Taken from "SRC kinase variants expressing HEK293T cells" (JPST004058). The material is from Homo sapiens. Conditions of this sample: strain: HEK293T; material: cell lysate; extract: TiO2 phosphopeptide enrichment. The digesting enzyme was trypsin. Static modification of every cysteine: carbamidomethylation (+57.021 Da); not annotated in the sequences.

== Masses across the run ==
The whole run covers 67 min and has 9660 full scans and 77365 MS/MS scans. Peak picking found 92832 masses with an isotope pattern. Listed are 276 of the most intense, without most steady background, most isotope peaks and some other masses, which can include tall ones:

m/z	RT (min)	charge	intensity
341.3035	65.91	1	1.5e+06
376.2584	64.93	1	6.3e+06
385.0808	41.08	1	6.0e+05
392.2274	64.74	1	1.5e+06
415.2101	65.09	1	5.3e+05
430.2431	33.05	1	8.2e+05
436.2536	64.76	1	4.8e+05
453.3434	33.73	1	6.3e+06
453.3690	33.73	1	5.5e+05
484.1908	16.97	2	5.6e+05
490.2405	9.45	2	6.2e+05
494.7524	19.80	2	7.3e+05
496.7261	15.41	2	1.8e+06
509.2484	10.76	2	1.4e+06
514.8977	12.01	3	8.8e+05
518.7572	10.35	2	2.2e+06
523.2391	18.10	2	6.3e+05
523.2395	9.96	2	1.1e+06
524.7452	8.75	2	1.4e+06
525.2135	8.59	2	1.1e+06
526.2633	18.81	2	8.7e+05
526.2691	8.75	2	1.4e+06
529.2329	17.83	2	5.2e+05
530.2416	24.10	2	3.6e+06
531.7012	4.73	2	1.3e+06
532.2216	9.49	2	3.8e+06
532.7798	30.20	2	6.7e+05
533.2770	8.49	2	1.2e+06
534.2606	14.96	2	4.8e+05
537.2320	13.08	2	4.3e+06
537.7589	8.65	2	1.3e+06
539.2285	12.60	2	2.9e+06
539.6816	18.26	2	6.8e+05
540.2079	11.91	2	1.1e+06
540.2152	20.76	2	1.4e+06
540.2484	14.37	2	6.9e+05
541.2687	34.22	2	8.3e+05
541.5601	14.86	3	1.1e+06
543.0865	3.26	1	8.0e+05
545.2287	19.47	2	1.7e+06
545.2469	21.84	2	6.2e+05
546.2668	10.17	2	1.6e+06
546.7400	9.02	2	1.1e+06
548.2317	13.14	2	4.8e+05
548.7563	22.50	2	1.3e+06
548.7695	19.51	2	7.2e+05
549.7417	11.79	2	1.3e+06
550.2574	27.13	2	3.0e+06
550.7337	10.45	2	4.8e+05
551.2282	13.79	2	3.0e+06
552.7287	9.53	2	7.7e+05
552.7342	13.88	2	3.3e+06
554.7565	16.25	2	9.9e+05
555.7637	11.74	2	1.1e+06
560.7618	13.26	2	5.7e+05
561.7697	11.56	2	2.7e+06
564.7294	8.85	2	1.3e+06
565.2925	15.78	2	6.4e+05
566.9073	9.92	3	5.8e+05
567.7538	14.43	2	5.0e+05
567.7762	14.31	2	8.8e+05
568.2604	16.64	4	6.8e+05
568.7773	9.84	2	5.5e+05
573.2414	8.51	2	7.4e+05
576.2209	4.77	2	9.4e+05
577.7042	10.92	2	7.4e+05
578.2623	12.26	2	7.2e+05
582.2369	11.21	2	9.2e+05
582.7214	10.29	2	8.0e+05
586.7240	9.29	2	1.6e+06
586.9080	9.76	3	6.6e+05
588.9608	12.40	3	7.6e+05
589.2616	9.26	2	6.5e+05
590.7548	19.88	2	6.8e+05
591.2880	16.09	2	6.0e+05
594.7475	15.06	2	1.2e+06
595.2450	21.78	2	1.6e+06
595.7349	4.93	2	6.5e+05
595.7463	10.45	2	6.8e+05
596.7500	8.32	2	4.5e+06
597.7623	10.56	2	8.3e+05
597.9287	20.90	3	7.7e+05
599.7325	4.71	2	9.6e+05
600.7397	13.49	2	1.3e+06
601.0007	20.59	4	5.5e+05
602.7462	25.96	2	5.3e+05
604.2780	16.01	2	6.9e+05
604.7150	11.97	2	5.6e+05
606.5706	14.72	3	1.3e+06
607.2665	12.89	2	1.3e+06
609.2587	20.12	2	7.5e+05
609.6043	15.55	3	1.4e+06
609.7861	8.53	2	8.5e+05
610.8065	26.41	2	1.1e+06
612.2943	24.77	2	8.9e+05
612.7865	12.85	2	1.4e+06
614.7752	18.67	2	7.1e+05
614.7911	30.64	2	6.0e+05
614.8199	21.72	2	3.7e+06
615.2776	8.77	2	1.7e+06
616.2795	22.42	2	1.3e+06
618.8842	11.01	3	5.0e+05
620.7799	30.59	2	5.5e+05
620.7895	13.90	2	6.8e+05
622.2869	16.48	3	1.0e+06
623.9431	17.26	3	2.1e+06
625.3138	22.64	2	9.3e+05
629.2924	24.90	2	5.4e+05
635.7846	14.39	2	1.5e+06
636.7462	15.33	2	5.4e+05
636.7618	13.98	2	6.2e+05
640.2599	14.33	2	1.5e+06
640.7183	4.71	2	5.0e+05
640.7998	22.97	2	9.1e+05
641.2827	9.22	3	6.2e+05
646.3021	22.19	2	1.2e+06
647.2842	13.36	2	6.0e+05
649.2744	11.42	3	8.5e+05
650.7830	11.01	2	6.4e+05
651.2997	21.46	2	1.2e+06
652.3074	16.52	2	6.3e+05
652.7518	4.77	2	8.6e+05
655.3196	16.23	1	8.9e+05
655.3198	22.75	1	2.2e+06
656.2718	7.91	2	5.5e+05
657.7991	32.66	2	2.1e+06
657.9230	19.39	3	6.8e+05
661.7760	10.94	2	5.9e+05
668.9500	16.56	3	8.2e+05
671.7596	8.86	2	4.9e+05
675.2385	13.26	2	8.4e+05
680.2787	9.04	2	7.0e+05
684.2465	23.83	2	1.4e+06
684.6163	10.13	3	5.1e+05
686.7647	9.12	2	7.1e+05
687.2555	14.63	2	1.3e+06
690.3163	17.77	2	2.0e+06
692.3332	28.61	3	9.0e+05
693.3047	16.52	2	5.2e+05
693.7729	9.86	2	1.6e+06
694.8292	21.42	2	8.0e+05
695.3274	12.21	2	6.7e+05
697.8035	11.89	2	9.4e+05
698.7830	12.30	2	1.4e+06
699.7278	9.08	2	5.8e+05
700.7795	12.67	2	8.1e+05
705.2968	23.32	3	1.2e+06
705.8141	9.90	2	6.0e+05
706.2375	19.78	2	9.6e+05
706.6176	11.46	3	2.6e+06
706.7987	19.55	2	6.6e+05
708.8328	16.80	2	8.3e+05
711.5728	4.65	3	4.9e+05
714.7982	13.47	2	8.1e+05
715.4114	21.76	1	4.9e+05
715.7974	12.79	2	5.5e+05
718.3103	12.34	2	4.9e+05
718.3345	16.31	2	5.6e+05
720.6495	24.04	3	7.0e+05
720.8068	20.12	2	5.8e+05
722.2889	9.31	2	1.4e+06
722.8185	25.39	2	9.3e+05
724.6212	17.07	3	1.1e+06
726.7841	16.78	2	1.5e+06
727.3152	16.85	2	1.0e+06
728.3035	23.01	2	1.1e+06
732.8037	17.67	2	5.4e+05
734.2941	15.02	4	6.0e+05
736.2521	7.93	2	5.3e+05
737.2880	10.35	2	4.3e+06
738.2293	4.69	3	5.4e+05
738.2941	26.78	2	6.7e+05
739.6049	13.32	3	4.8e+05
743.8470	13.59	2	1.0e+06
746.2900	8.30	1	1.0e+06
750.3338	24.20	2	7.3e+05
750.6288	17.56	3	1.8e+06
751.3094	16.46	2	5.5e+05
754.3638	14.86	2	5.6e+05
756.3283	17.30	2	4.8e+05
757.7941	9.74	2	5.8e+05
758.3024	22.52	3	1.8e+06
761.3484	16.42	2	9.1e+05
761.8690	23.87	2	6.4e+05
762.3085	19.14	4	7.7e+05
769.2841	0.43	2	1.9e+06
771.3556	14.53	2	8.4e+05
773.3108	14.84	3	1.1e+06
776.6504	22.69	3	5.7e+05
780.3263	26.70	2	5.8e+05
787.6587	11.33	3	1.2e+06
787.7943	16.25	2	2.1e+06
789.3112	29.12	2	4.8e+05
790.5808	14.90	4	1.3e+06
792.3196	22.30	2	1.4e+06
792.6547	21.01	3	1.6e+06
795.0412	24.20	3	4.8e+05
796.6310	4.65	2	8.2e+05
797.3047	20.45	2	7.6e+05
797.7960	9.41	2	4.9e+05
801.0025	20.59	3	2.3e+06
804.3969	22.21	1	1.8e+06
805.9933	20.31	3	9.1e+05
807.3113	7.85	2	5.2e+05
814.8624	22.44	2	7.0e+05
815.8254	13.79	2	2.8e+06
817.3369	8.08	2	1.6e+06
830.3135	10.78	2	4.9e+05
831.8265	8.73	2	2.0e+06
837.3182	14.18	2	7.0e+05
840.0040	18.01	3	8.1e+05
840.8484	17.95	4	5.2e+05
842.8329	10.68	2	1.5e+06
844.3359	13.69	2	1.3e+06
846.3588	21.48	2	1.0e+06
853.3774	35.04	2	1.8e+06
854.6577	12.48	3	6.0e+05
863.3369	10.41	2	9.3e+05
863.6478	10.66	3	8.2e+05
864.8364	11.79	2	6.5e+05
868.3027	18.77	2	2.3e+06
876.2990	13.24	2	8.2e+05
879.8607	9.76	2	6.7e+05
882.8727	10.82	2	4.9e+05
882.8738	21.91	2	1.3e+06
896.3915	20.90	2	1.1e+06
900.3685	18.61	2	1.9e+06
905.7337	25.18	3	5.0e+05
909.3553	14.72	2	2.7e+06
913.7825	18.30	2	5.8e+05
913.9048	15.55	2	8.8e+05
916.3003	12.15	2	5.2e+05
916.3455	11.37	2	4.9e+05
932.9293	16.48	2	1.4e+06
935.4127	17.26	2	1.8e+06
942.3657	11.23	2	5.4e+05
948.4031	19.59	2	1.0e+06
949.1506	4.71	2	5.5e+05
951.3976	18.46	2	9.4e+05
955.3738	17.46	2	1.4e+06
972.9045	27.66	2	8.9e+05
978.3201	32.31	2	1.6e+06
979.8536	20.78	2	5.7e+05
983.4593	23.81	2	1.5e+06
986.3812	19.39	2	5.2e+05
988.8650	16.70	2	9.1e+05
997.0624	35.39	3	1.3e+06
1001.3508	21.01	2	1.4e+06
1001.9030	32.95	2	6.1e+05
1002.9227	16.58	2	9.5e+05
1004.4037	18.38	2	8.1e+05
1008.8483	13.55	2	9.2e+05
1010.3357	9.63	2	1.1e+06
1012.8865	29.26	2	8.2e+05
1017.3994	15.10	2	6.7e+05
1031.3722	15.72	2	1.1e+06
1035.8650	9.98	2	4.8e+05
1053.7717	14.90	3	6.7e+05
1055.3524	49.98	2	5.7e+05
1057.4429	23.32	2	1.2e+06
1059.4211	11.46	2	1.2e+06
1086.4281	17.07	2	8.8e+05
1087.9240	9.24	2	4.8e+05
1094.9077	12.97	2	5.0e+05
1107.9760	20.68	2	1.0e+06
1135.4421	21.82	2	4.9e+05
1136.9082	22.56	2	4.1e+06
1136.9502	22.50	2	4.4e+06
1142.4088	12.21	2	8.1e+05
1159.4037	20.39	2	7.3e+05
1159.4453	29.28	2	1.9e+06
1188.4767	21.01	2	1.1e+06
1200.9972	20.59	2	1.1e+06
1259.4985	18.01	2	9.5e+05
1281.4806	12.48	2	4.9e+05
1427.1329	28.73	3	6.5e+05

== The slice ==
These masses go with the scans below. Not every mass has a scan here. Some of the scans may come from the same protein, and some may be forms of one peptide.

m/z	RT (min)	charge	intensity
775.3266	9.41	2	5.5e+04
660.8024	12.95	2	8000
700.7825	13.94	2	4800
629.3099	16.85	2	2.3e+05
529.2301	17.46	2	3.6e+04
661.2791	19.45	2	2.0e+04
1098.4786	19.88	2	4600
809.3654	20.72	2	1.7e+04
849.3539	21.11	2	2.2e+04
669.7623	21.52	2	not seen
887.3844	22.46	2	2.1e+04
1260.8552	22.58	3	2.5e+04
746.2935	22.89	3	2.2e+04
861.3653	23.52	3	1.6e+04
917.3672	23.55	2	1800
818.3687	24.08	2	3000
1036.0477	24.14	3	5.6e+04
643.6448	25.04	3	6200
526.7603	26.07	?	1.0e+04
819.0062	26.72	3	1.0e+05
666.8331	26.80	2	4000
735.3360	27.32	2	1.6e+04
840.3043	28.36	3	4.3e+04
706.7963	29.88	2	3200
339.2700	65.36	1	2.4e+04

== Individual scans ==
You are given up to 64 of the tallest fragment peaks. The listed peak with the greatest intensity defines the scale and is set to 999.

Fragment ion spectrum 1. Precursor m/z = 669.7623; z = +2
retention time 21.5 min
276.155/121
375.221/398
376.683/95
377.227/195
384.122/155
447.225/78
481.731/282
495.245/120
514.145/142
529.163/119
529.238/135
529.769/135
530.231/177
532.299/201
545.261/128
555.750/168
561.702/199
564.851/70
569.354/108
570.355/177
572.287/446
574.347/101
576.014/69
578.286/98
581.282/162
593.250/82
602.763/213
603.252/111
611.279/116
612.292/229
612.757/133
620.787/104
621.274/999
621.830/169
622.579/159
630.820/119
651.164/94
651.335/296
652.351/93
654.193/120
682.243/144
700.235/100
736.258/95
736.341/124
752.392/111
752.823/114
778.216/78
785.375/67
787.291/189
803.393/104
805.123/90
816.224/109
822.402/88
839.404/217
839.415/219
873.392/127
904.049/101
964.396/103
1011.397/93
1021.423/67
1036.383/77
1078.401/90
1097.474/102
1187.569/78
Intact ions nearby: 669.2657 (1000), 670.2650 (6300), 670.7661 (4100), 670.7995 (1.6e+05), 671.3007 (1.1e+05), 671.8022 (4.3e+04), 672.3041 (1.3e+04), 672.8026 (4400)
Sequences that fit:
  EDS(ph)SSTEFVEK picked at isotope +1 - favoured, 65%
  EDSS(ph)STEFVEK picked at isotope +1 - outside chance, 25%
Fragment assignments (top candidate): 276.155: y2+; 375.221: y3+; 555.750: y10-H3PO4++; 651.335: y5+; 752.392: y6+; 816.224: b7+; 822.402: y7-NH3+; 839.415: y7+; 964.396: b9-H3PO4+

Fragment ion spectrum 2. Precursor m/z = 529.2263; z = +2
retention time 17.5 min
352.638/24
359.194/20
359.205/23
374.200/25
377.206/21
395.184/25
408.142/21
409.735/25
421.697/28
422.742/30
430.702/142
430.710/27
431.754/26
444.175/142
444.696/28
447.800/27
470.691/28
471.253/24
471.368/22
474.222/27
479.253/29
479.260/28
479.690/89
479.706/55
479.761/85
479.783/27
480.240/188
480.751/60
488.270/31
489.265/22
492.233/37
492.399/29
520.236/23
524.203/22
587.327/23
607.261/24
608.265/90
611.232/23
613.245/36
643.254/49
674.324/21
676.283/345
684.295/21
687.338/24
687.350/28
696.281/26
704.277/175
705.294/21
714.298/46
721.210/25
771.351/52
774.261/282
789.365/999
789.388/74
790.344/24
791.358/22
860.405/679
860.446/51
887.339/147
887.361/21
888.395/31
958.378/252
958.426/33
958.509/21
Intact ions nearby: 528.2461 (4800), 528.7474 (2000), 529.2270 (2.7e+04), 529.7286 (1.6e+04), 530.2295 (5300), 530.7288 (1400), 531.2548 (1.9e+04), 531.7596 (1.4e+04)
Sequences that fit:
  VALS(ph)DDETK - secure, 99%
Fragment assignments: 359.194: y3-H2O+; 377.206: y3+; 395.184: y7-H3PO4++; 430.702: y8-H3PO4++; 444.175: y7++; 470.691: y8-H2O++; 474.222: y4-H2O+; 479.690: y8++; 480.240: prec-H3PO4++; 492.233: y4+; 607.261: y5+; 676.283: y6-H3PO4+; 774.261: y6+; 789.365: y7-H3PO4+; 860.405: y8-H3PO4+; 887.339: y7+; 958.378: y8+

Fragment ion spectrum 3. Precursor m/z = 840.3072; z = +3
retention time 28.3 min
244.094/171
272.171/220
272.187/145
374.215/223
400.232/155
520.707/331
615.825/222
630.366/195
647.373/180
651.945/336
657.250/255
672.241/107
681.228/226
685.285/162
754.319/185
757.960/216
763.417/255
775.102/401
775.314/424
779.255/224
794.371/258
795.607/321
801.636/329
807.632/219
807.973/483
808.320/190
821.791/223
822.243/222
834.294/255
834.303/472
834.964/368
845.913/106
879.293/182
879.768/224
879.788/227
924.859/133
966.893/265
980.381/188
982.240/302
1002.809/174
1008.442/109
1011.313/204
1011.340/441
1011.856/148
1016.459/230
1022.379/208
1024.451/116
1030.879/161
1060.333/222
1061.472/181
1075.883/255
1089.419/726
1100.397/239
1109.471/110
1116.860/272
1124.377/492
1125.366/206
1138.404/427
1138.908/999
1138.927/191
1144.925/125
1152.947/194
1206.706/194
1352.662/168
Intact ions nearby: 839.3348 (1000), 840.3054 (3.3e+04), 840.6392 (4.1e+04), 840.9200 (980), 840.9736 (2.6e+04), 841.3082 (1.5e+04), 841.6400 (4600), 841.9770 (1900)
Sequences that fit:
  NESEDNKFS(ph)DDS(ph)DDDFVQPR - favoured, 65%
  NES(ph)EDNKFSDDS(ph)DDDFVQPR - outside chance, 20%
  NES(ph)EDNKFS(ph)DDSDDDFVQPR - outside chance, 5%
Fragment assignments (top candidate): 244.094: b2+; 272.171: y2+; 400.232: y3+; 681.228: b11++; 807.632: prec-H3PO4+++; 807.973: prec-H3PO4+++ 13C; 822.243: b13++; 834.303: prec-H2O+++; 879.768: b14++; 1011.340: b17-H3PO4++; 1060.333: b17++; 1089.419: y18-H3PO4++; 1124.377: b18++; 1138.404: y18++; 1138.908: y18++ 13C

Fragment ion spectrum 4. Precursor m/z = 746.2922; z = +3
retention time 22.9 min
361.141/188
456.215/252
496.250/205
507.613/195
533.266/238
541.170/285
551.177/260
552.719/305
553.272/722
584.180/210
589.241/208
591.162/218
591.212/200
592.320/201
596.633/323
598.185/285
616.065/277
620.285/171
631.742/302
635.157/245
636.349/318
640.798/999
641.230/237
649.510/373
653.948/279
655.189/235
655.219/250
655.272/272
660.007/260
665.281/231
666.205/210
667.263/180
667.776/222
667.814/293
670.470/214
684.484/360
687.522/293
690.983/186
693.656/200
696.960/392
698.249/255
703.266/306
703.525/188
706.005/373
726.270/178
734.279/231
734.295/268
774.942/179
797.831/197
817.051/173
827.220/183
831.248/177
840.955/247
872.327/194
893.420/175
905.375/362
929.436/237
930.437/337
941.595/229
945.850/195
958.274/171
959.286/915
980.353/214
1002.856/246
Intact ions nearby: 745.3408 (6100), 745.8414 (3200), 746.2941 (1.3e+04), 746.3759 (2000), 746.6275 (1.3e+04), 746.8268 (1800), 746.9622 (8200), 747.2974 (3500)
Sequences that fit:
  DSTS(ph)QHDDDNISTTSGFSSR - uncertain, 40%
  DS(ph)TSQHDDDNISTTSGFSSR - outside chance, 30%
  DST(ph)SQHDDDNISTTSGFSSR - outside chance, 15%
Fragment assignments (top candidate): 456.215: y9-H2O++; 496.250: y4+; 541.170: b9++; 553.272: y5+; 598.185: b10++; 698.249: b12++; 929.436: y9+

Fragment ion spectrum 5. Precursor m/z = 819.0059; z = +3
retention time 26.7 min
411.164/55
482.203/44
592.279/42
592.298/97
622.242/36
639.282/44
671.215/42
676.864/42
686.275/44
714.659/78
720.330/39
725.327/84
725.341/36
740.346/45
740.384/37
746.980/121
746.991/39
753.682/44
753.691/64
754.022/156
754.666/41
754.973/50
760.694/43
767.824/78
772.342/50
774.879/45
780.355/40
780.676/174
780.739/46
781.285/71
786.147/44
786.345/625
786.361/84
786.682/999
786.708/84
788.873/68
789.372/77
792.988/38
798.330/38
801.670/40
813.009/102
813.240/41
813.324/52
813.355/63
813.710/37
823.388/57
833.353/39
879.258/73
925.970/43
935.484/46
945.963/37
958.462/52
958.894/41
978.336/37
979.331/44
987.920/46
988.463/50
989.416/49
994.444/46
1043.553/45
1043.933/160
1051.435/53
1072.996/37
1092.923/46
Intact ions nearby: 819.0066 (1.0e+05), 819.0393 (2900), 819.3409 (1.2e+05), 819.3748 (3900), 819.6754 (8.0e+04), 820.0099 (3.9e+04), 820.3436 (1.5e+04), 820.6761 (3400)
Sequences that fit:
  TDHGAEIVYKS(ph)PVVS(ph)GDTS(ph)PR - outside chance, 35%
  TDHGAEIVYKS(ph)PVVSGDT(ph)S(ph)PR - outside chance, 15%
Fragment assignments (top candidate): 411.164: b4+; 482.203: b5+; 592.298: b11-H3PO4++; 622.242: y11-H3PO4++; 746.980: y19+++; 767.824: y13-H3PO4++; 780.355: b14-NH3++; 781.285: y7-H3PO4+; 786.345: prec-H3PO4+++; 786.682: prec-H3PO4+++ 13C; 788.873: b14++; 789.372: b14++ 13C; 813.009: prec-H2O+++; 813.324: prec-NH3+++; 823.388: b8+; 879.258: y7+; 978.336: y8+; 979.331: y8+ 13C; 1051.435: y18++

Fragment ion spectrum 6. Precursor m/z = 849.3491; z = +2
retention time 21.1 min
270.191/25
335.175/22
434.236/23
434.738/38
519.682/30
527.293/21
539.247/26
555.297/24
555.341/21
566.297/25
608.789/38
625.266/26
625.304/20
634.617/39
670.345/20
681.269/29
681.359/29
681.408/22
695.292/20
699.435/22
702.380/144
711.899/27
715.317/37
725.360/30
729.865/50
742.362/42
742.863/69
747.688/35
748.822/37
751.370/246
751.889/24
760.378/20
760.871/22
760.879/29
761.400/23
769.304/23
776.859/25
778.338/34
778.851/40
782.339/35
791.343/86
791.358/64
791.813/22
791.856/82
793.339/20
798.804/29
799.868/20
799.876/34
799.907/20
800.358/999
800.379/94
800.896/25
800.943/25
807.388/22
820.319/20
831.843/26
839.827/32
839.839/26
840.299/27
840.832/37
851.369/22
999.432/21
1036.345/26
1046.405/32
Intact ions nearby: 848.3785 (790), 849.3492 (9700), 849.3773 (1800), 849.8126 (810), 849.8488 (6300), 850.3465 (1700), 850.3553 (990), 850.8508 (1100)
Sequences that fit: no reliable match

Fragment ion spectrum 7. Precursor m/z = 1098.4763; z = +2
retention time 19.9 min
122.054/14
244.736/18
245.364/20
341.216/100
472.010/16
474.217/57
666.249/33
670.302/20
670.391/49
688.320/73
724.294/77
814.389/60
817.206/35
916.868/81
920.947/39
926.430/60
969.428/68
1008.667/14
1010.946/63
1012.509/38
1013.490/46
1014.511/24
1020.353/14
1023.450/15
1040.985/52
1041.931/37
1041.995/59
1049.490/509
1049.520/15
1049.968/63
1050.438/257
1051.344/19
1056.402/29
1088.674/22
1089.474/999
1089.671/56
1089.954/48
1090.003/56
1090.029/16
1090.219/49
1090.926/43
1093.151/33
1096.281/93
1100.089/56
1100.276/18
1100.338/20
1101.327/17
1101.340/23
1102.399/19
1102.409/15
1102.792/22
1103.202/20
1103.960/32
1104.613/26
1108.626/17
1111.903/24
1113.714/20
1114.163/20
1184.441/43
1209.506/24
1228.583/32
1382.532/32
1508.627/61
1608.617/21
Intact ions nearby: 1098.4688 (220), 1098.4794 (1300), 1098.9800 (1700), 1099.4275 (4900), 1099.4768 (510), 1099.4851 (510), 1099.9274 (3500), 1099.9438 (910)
Sequences that fit:
  EESGVSVSNS(ph)QPTNESHSIK - favoured, 65%
  EESGVSVS(ph)NSQPTNESHSIK - outside chance, 20%
Fragment assignments (top candidate): 670.302: b7-H2O+; 688.320: b7+; 916.868: b17-NH3++; 969.428: y18++; 1012.509: y9+; 1049.490: prec-H3PO4++; 1056.402: b10+; 1089.474: prec-H2O++; 1089.954: prec-NH3++; 1184.441: b11+; 1382.532: b13+; 1508.627: y13+; 1608.617: b15-NH3+

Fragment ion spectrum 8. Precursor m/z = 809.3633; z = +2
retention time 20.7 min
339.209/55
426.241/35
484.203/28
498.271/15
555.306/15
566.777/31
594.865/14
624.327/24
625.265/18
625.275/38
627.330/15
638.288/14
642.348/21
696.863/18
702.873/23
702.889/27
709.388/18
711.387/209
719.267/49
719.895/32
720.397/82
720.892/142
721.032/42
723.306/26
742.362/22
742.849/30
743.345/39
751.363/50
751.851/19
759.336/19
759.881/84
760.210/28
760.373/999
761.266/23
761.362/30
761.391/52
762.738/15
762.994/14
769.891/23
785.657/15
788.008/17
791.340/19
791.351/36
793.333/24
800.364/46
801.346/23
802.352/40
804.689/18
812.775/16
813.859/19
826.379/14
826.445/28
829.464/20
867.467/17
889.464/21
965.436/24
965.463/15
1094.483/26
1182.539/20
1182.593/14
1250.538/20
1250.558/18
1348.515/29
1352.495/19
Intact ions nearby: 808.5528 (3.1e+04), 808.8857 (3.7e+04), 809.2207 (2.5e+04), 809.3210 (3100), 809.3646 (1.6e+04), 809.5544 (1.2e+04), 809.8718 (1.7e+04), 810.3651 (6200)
Sequences that fit:
  RLS(ph)STS(ph)LASGHSVR - uncertain, 50%
  RLS(ph)STSLAS(ph)GHSVR - outside chance, 20%
  RLSS(ph)TS(ph)LASGHSVR - outside chance, 15%
  RLSS(ph)TSLAS(ph)GHSVR - outside chance, 5%
Fragment assignments (top candidate): 339.209: b3-H3PO4+; 426.241: b4-H3PO4+; 498.271: y4+; 555.306: y5+; 624.327: y6-H2O+; 625.275: b5+; 760.373: prec-H3PO4++; 800.364: prec-H2O++; 826.445: y8+; 965.436: b9-H3PO4+; 1094.483: y10+; 1250.558: y12-H3PO4+; 1348.515: y12+

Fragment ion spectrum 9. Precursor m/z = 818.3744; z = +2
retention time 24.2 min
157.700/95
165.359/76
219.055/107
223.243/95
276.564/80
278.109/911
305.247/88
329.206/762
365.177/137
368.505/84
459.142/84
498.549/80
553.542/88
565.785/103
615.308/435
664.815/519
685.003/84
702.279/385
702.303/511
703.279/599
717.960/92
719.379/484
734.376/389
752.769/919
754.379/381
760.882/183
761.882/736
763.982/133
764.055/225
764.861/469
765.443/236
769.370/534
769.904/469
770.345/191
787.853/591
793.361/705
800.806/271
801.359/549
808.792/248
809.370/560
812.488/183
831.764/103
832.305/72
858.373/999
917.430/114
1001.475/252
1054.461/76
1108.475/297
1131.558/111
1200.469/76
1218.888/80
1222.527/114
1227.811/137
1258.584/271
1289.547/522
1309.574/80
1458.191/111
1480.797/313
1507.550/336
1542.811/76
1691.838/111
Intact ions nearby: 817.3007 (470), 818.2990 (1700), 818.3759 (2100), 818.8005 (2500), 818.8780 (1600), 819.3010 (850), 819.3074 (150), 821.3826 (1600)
Sequences that fit:
  QLSAQSYGVTSS(ph)TAR - uncertain, 40%
  QLSAQSYGVTS(ph)STAR - outside chance, 25%
  QLSAQSYGVTSST(ph)AR - outside chance, 15%
  QLSAQSYGVT(ph)SSTAR - outside chance, 5%
Fragment assignments (top candidate): 615.308: b6+; 702.279: y6+; 769.370: prec-H3PO4++; 801.359: y7+; 809.370: prec-H2O++; 858.373: y8+; 917.430: b9-NH3+; 1108.475: y10+; 1289.547: b12+

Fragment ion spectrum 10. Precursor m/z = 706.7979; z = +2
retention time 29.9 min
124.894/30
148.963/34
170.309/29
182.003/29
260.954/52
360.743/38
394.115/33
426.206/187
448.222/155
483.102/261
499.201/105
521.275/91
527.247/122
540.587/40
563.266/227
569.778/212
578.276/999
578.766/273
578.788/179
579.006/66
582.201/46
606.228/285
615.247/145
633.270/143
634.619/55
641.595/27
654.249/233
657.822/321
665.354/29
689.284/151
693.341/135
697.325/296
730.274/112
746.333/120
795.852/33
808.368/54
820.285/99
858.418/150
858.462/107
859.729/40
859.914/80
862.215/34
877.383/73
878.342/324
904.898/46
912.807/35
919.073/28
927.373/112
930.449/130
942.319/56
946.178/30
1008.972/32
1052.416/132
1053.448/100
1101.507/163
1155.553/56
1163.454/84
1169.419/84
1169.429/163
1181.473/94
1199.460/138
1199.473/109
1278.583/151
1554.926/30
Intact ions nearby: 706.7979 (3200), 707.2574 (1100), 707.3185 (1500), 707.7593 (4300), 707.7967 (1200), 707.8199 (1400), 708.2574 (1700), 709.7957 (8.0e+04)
Sequences that fit:
  NVFSSSGTSFS(ph)GR - uncertain, 45%
  NVFSSSGTS(ph)FSGR - outside chance, 30%
  NVFSSSGT(ph)SFSGR - outside chance, 15%
Fragment assignments (top candidate): 448.222: b4+; 657.822: prec-H3PO4++; 693.341: y7-H3PO4+; 878.342: y8+; 1052.416: y10+; 1101.507: y11-H3PO4+; 1163.454: b11-H2O+; 1181.473: b11+; 1199.473: y11+

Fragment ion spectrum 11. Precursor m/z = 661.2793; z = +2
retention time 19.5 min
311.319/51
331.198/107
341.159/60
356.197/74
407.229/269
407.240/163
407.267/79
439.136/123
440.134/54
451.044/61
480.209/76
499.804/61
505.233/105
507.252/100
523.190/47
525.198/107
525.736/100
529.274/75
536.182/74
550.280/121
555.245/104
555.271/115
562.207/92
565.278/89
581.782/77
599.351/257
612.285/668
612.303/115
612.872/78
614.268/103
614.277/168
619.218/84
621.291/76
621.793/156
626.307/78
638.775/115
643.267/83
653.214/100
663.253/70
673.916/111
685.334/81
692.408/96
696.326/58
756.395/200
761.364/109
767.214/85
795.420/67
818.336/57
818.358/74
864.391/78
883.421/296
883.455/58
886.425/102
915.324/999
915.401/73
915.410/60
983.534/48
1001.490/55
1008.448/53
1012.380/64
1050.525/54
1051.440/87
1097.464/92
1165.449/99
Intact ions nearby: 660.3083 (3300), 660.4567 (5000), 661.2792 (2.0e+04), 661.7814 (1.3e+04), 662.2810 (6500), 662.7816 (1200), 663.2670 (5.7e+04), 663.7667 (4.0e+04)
Sequences that fit:
  RDS(ph)PTYDPYK - secure, 98%
Fragment assignments: 341.159: b3-H3PO4+; 407.229: y3+; 439.136: b3+; 505.233: y4-NH3+; 536.182: b4+; 612.285: prec-H3PO4++; 619.218: b5-H2O+; 883.421: y7+; 915.324: b7+; 1012.380: b8+; 1165.449: y9+

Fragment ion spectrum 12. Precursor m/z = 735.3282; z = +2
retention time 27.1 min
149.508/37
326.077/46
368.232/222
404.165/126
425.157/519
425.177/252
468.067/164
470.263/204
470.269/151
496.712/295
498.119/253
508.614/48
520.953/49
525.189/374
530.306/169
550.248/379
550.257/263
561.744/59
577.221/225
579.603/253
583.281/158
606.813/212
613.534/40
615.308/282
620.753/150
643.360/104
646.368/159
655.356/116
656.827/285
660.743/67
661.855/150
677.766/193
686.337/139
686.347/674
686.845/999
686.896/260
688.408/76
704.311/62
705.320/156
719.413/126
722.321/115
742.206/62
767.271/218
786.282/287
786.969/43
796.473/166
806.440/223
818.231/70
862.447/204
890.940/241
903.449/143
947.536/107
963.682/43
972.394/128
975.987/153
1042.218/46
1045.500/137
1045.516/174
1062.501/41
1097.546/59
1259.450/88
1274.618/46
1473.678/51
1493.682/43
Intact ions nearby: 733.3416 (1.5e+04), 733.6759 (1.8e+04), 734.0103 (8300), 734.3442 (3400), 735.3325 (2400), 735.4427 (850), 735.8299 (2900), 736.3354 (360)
Sequences that fit:
  S(ph)RTPSLPT(ph)PPTR - uncertain, 50%
  SRT(ph)PSLPT(ph)PPTR - outside chance, 20%
Fragment assignments (top candidate): 425.157: b3+; 470.269: y4+; 686.347: prec-H3PO4++; 686.845: prec-H3PO4++ 13C; 704.311: b6-H2O+; 722.321: b6+; 947.536: y9-H3PO4+; 1045.500: y9+

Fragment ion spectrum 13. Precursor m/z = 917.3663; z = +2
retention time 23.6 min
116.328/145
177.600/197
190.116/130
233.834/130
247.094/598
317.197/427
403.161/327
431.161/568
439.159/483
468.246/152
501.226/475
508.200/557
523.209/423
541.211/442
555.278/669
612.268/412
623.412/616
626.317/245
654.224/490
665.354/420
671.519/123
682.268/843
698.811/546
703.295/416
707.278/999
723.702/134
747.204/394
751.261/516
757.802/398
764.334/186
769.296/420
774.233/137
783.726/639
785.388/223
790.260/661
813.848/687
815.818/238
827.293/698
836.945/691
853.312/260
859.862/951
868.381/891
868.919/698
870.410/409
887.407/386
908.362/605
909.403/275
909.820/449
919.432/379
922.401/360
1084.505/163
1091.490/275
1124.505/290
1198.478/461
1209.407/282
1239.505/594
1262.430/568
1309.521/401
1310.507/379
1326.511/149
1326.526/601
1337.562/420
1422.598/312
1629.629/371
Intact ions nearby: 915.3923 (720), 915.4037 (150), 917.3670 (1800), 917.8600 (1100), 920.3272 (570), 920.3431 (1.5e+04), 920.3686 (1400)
Sequences that fit:
  GFDTSSSSS(ph)NSAASSSFK - outside chance, 35%
  GFDTSSSSSNS(ph)AASSSFK - outside chance, 25%
  GFDTSSSS(ph)SNSAASSSFK - outside chance, 20%
  GFDTSSS(ph)SSNSAASSSFK - outside chance, 10%
Fragment assignments (top candidate): 403.161: b4-H2O+; 468.246: y4+; 508.200: b5+; 555.278: y5+; 626.317: y6+; 682.268: b7+; 707.278: y14++; 757.802: y15++; 769.296: b8+; 868.381: prec-H3PO4++; 908.362: prec-H2O++; 1239.505: y12+; 1262.430: b13-NH3+; 1326.526: y13+; 1629.629: y16+

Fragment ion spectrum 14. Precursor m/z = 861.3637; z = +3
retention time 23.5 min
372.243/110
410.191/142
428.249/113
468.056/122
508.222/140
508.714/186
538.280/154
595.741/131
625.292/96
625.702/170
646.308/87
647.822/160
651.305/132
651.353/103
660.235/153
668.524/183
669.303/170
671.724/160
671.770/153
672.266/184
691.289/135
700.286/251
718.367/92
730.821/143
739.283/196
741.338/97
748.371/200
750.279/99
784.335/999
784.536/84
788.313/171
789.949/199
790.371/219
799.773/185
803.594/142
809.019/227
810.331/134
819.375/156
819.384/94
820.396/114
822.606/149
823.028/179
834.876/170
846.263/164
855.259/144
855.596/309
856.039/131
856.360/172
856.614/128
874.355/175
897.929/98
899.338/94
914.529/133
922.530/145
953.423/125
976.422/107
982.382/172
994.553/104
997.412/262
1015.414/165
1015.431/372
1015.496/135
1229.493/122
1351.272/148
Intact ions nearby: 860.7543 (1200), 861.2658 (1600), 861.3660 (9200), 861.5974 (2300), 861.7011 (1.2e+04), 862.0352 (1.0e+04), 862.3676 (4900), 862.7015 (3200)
Sequences that fit:
  QENCGAQQVPAGPGTST(ph)PPSS(ph)PVR - uncertain, 40%
  QENCGAQQVPAGPGTS(ph)TPPSS(ph)PVR - outside chance, 20%
  QENCGAQQVPAGPGTST(ph)PPS(ph)SPVR - outside chance, 10%
  QENCGAQQVPAGPGT(ph)STPPSS(ph)PVR - outside chance, 10%
Fragment assignments (top candidate): 410.191: y7++; 651.305: y13-H3PO4++; 660.235: b6+; 671.770: y12++; 672.266: y12++ 13C; 691.289: y13-H2O++; 700.286: y13++; 784.335: y15++; 788.313: b7+; 819.375: y7+; 899.338: b8-NH3+; 953.423: y18-NH3++; 982.382: y8-H2O+; 997.412: b9-H2O+; 1015.431: b9+

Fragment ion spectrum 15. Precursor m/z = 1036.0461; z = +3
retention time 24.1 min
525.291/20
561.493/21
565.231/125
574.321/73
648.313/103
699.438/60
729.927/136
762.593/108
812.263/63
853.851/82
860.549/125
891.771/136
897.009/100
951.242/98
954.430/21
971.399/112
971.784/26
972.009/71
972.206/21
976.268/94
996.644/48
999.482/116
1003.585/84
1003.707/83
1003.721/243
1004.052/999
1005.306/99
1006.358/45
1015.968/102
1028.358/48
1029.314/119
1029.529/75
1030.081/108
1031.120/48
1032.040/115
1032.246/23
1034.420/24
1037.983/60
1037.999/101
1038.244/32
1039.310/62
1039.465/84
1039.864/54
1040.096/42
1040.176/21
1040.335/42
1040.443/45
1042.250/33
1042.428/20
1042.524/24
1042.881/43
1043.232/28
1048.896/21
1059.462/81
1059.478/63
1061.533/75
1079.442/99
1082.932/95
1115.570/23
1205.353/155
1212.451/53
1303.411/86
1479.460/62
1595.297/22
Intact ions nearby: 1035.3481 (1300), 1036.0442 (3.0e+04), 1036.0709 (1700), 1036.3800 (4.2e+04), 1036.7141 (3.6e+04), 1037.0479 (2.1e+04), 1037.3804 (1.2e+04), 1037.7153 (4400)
Sequences that fit:
  KDEET(ph)EESEY(ph)DS(ph)EHENSEPVTNIR - outside chance, 15%
  KDEET(ph)EES(ph)EYDS(ph)EHENSEPVTNIR - outside chance, 15%
  KDEET(ph)EES(ph)EY(ph)DSEHENSEPVTNIR - outside chance, 5%
Fragment assignments (top candidate): 648.313: y11++; 812.263: b6+; 853.851: y14++; 1028.358: b8+; 1029.529: y9+; 1034.420: y17-H3PO4++; 1039.310: b15++; 1212.451: y19++

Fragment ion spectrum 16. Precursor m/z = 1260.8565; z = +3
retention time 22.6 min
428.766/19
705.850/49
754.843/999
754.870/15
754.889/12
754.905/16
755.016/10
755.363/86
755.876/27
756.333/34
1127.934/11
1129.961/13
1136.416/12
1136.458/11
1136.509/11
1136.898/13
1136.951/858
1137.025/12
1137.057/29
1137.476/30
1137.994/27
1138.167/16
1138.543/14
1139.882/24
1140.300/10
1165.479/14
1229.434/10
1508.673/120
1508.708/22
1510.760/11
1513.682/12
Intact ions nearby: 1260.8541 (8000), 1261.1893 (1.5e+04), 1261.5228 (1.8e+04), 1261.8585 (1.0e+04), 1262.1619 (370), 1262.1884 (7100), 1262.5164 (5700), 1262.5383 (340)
Sequences that fit: no peptide assigned

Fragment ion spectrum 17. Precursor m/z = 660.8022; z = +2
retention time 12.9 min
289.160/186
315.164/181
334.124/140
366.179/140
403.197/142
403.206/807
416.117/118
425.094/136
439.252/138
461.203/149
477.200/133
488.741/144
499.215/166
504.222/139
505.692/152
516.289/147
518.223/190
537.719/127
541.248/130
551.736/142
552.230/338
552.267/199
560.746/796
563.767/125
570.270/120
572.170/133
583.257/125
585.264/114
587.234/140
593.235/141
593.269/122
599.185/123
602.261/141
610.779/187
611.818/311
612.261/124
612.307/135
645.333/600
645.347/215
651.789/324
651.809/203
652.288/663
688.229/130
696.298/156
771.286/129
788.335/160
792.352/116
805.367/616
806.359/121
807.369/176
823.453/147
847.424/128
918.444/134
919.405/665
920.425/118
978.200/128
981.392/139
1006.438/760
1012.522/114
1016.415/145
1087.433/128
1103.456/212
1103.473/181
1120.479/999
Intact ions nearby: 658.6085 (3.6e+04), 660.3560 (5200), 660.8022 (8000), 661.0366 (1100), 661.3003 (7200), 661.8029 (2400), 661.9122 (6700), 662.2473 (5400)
Sequences that fit:
  TVNSNCEINNR - secure, 99%
Fragment assignments: 289.160: y2+; 315.164: b3+; 403.206: y3+; 499.215: b5-NH3+; 516.289: y4+; 551.736: y9-H2O++; 552.230: y9-NH3++; 560.746: y9++; 645.333: y5+; 651.789: prec-H2O++; 652.288: prec-NH3++; 788.335: y6-NH3+; 805.367: y6+; 919.405: y7+; 1006.438: y8+; 1103.456: y9-NH3+; 1120.479: y9+

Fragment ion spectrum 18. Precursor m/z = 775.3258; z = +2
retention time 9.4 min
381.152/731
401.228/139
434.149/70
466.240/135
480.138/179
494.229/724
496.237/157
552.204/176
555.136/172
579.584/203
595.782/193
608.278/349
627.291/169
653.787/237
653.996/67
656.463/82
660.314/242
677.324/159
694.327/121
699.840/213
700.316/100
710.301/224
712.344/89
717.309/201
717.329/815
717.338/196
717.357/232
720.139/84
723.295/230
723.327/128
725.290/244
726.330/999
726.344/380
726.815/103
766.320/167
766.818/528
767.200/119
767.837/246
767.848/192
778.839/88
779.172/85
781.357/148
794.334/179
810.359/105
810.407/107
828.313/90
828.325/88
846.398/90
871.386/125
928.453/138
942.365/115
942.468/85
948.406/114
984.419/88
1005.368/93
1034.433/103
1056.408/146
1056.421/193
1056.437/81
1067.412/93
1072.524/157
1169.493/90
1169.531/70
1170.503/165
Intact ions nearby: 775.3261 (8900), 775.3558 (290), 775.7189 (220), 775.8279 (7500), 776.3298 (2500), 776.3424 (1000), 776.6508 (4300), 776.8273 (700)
Sequences that fit:
  DQHLNNSSSS(ph)PQR - uncertain, 45%
  DQHLNNSSS(ph)SPQR - outside chance, 20%
  DQHLNNSS(ph)SSPQR - outside chance, 10%
  DQHLNNS(ph)SSSPQR - outside chance, 10%
Fragment assignments (top candidate): 381.152: b3+; 608.278: b5+; 726.330: prec-H3PO4++; 766.320: prec-H2O++; 828.325: y7+; 942.365: y8+; 1056.408: y9+; 1169.493: y10+

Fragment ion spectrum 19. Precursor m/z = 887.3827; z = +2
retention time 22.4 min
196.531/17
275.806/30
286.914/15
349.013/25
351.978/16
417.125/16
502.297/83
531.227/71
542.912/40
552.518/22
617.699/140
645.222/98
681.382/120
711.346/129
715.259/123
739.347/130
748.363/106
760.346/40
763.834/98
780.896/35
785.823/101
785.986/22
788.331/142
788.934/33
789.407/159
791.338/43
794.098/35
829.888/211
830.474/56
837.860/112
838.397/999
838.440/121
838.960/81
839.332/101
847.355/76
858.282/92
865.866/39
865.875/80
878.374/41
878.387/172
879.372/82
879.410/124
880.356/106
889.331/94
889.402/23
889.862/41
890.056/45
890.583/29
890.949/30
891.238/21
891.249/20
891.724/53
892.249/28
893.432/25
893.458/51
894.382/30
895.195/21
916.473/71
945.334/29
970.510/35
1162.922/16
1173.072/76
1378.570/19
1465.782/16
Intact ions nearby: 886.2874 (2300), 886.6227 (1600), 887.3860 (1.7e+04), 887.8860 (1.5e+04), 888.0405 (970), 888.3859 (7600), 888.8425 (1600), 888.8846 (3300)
Sequences that fit:
  T(ph)PGS(ph)RQASPTEVVER - uncertain, 45%
  TPGS(ph)RQAS(ph)PTEVVER - uncertain, 40%
Fragment assignments (top candidate): 502.297: y4+; 739.347: y13-H2O++; 748.363: y13++; 838.397: prec-H3PO4++; 847.355: b8-H3PO4+; 858.282: b7+; 878.374: prec-H2O++; 916.473: y8+; 945.334: b8+

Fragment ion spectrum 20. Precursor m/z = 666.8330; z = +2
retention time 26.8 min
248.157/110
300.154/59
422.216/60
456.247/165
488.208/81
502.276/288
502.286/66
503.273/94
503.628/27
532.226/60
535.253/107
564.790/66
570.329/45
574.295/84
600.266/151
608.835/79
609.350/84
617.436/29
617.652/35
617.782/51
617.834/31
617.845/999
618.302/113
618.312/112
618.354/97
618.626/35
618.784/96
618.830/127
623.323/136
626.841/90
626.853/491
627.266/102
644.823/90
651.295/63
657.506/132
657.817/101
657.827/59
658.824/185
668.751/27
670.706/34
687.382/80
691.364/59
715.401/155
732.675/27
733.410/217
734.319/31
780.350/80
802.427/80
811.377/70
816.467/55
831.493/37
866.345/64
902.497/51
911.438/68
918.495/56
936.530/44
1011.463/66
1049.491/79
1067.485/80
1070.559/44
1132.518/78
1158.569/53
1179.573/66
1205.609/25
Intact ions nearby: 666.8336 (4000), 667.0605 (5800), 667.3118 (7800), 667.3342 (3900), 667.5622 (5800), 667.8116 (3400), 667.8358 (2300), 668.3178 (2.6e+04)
Sequences that fit:
  YRLS(ph)PTLSSTK - probable, 90%
Fragment assignments: 248.157: y2+; 502.276: b4-H3PO4+; 600.266: b4+; 617.845: prec-H3PO4++; 618.354: y6-H2O+; 657.827: prec-H2O++; 715.401: y7-H2O+; 733.410: y7+; 780.350: b6-H2O+; 802.427: y8-H3PO4+; 911.438: b7+; 1067.485: b9-H2O+

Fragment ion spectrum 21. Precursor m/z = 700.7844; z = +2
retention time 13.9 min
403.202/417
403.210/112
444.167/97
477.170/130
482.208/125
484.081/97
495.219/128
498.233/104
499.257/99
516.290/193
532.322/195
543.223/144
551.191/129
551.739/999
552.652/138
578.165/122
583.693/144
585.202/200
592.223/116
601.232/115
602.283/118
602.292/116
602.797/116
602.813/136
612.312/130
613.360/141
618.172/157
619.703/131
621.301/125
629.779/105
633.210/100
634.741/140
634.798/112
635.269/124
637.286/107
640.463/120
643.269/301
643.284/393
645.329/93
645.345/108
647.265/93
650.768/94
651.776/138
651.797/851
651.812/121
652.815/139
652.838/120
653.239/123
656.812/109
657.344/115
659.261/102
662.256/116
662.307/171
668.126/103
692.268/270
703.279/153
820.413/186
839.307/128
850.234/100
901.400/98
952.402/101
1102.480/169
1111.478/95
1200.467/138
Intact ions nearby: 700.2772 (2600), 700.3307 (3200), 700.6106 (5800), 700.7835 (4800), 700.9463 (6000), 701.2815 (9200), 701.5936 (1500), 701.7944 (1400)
Relative to scan 17, the neutral mass is about 79.96 Da heavier. The peaks in common include scan 17's y3+, y4+ and y5+. Shifted by that mass: that scan's y9+ to 1200.467.
Sequences that fit:
  TVNS(ph)NCEINNR - secure, 99%
Fragment assignments: 403.202: y3+; 498.233: b5-H3PO4+; 499.257: y4-NH3+; 516.290: y4+; 551.739: y9-H3PO4++; 592.223: y9-NH3++; 645.329: y5+; 651.797: prec-H3PO4++; 692.268: prec-NH3++; 901.400: y7-H2O+; 1102.480: y9-H3PO4+; 1200.467: y9+

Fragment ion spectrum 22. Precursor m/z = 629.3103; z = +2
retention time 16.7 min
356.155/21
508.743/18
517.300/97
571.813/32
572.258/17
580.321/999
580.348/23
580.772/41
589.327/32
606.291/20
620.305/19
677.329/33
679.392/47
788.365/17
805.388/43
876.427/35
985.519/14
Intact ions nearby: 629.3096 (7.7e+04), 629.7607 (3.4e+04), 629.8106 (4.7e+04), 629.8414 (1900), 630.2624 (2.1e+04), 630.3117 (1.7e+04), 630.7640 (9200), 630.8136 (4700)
Sequences that fit:
  PRGAPTPS(ph)PAAR - uncertain, 45%
Fragment assignments: 572.258: y11-NH3++; 580.321: b6+; 580.772: y11++; 620.305: prec-H2O++; 985.519: b11-H3PO4+

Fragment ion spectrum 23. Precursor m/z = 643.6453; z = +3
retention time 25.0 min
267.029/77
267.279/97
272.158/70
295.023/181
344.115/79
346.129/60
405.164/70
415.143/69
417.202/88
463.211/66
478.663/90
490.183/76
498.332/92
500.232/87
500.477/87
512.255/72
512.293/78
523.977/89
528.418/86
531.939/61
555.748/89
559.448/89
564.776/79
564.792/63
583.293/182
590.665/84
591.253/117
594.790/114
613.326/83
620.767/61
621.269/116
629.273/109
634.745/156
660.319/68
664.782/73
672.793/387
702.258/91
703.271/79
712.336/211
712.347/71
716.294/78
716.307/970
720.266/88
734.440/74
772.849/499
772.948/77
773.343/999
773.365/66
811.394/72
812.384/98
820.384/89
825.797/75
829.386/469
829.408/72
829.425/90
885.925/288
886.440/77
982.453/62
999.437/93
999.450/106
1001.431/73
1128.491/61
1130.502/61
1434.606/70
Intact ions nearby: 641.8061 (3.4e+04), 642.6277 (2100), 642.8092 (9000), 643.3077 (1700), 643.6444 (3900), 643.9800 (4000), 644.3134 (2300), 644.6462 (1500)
Sequences that fit:
  GTILISSEEGETEANNHK - secure, 99%
Fragment assignments: 272.158: b3+; 463.211: y8-NH3++; 498.332: b5+; 500.232: y9++; 512.255: y4+; 555.748: y10-H2O++; 583.293: y5+; 620.767: y11-NH3++; 629.273: y11++; 672.793: y12++; 712.336: y6+; 716.307: y13++; 772.849: y14++; 820.384: y15-H2O++; 829.386: y15++; 885.925: y16++; 999.450: y9+; 1128.491: y10+

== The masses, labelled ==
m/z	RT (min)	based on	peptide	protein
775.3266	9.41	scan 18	DQHLNNSSSS(ph)PQR (site uncertain)	PCM1
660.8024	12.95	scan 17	TVNSNCEINNR	PCM1
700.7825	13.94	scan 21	TVNS(ph)NCEINNR	PCM1
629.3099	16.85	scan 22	PRGAPTPS(ph)PAAR (only a guess)	MTCL1, if the peptide is right
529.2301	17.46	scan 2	VALS(ph)DDETK	POLD3
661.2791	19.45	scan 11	RDS(ph)PTYDPYK	CLASRP
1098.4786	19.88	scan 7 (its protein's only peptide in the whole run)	EESGVSVSNS(ph)QPTNESHSIK (uncertain)	SLC29A1, if the peptide is right (rests on one peptide)
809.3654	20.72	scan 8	RLS(ph)STS(ph)LASGHSVR (site uncertain)	PRKD2
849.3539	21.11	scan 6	no label	-
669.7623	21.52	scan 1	EDS(ph)SSTEFVEK picked at isotope +1 (site uncertain)	SNX2
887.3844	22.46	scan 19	T(ph)PGS(ph)RQASPTEVVER (site uncertain)	PUM2
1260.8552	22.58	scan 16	no label	-
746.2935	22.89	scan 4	DSTS(ph)QHDDDNISTTSGFSSR (site uncertain)	NUP153
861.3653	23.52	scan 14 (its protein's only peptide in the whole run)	QENCGAQQVPAGPGTST(ph)PPSS(ph)PVR (only a guess)	DUS3L, if the peptide is right (rests on one peptide)
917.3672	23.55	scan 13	GFDTSSSSS(ph)NSAASSSFK (site uncertain)	NUP153
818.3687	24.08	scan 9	QLSAQSYGVTSS(ph)TAR (site uncertain)	NUP153
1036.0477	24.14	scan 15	KDEET(ph)EESEY(ph)DS(ph)EHENSEPVTNIR (only a guess)	PCM1, if the peptide is right
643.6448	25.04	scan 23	GTILISSEEGETEANNHK	UBA2
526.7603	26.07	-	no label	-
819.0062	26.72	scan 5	TDHGAEIVYKS(ph)PVVS(ph)GDTS(ph)PR (only a guess)	MAPT, if the peptide is right
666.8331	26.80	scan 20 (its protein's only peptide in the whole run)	YRLS(ph)PTLSSTK	MCPH1 (rests on one peptide)
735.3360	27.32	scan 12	S(ph)RTPSLPT(ph)PPTR (uncertain)	MAPT, if the peptide is right
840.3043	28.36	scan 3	NESEDNKFS(ph)DDS(ph)DDDFVQPR (site uncertain)	TRIM24
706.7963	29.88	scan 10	NVFSSSGTSFS(ph)GR (site uncertain)	NUP153
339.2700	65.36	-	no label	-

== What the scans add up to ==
- Scans 4, 9, 10 and 13: 4 peptides of Nuclear pore complex protein Nup153 (NUP153, P49790). These scans cover residues 171-190, 295-309, 887-904 and 1453-1465 of its 1475 residues.
- Scans 17, 18 and 21: 2 peptides of Pericentriolar material 1 protein (PCM1, Q15154). These scans cover residues 422-434 and 577-587 of its 2024 residues. Scan 15 may belong here too.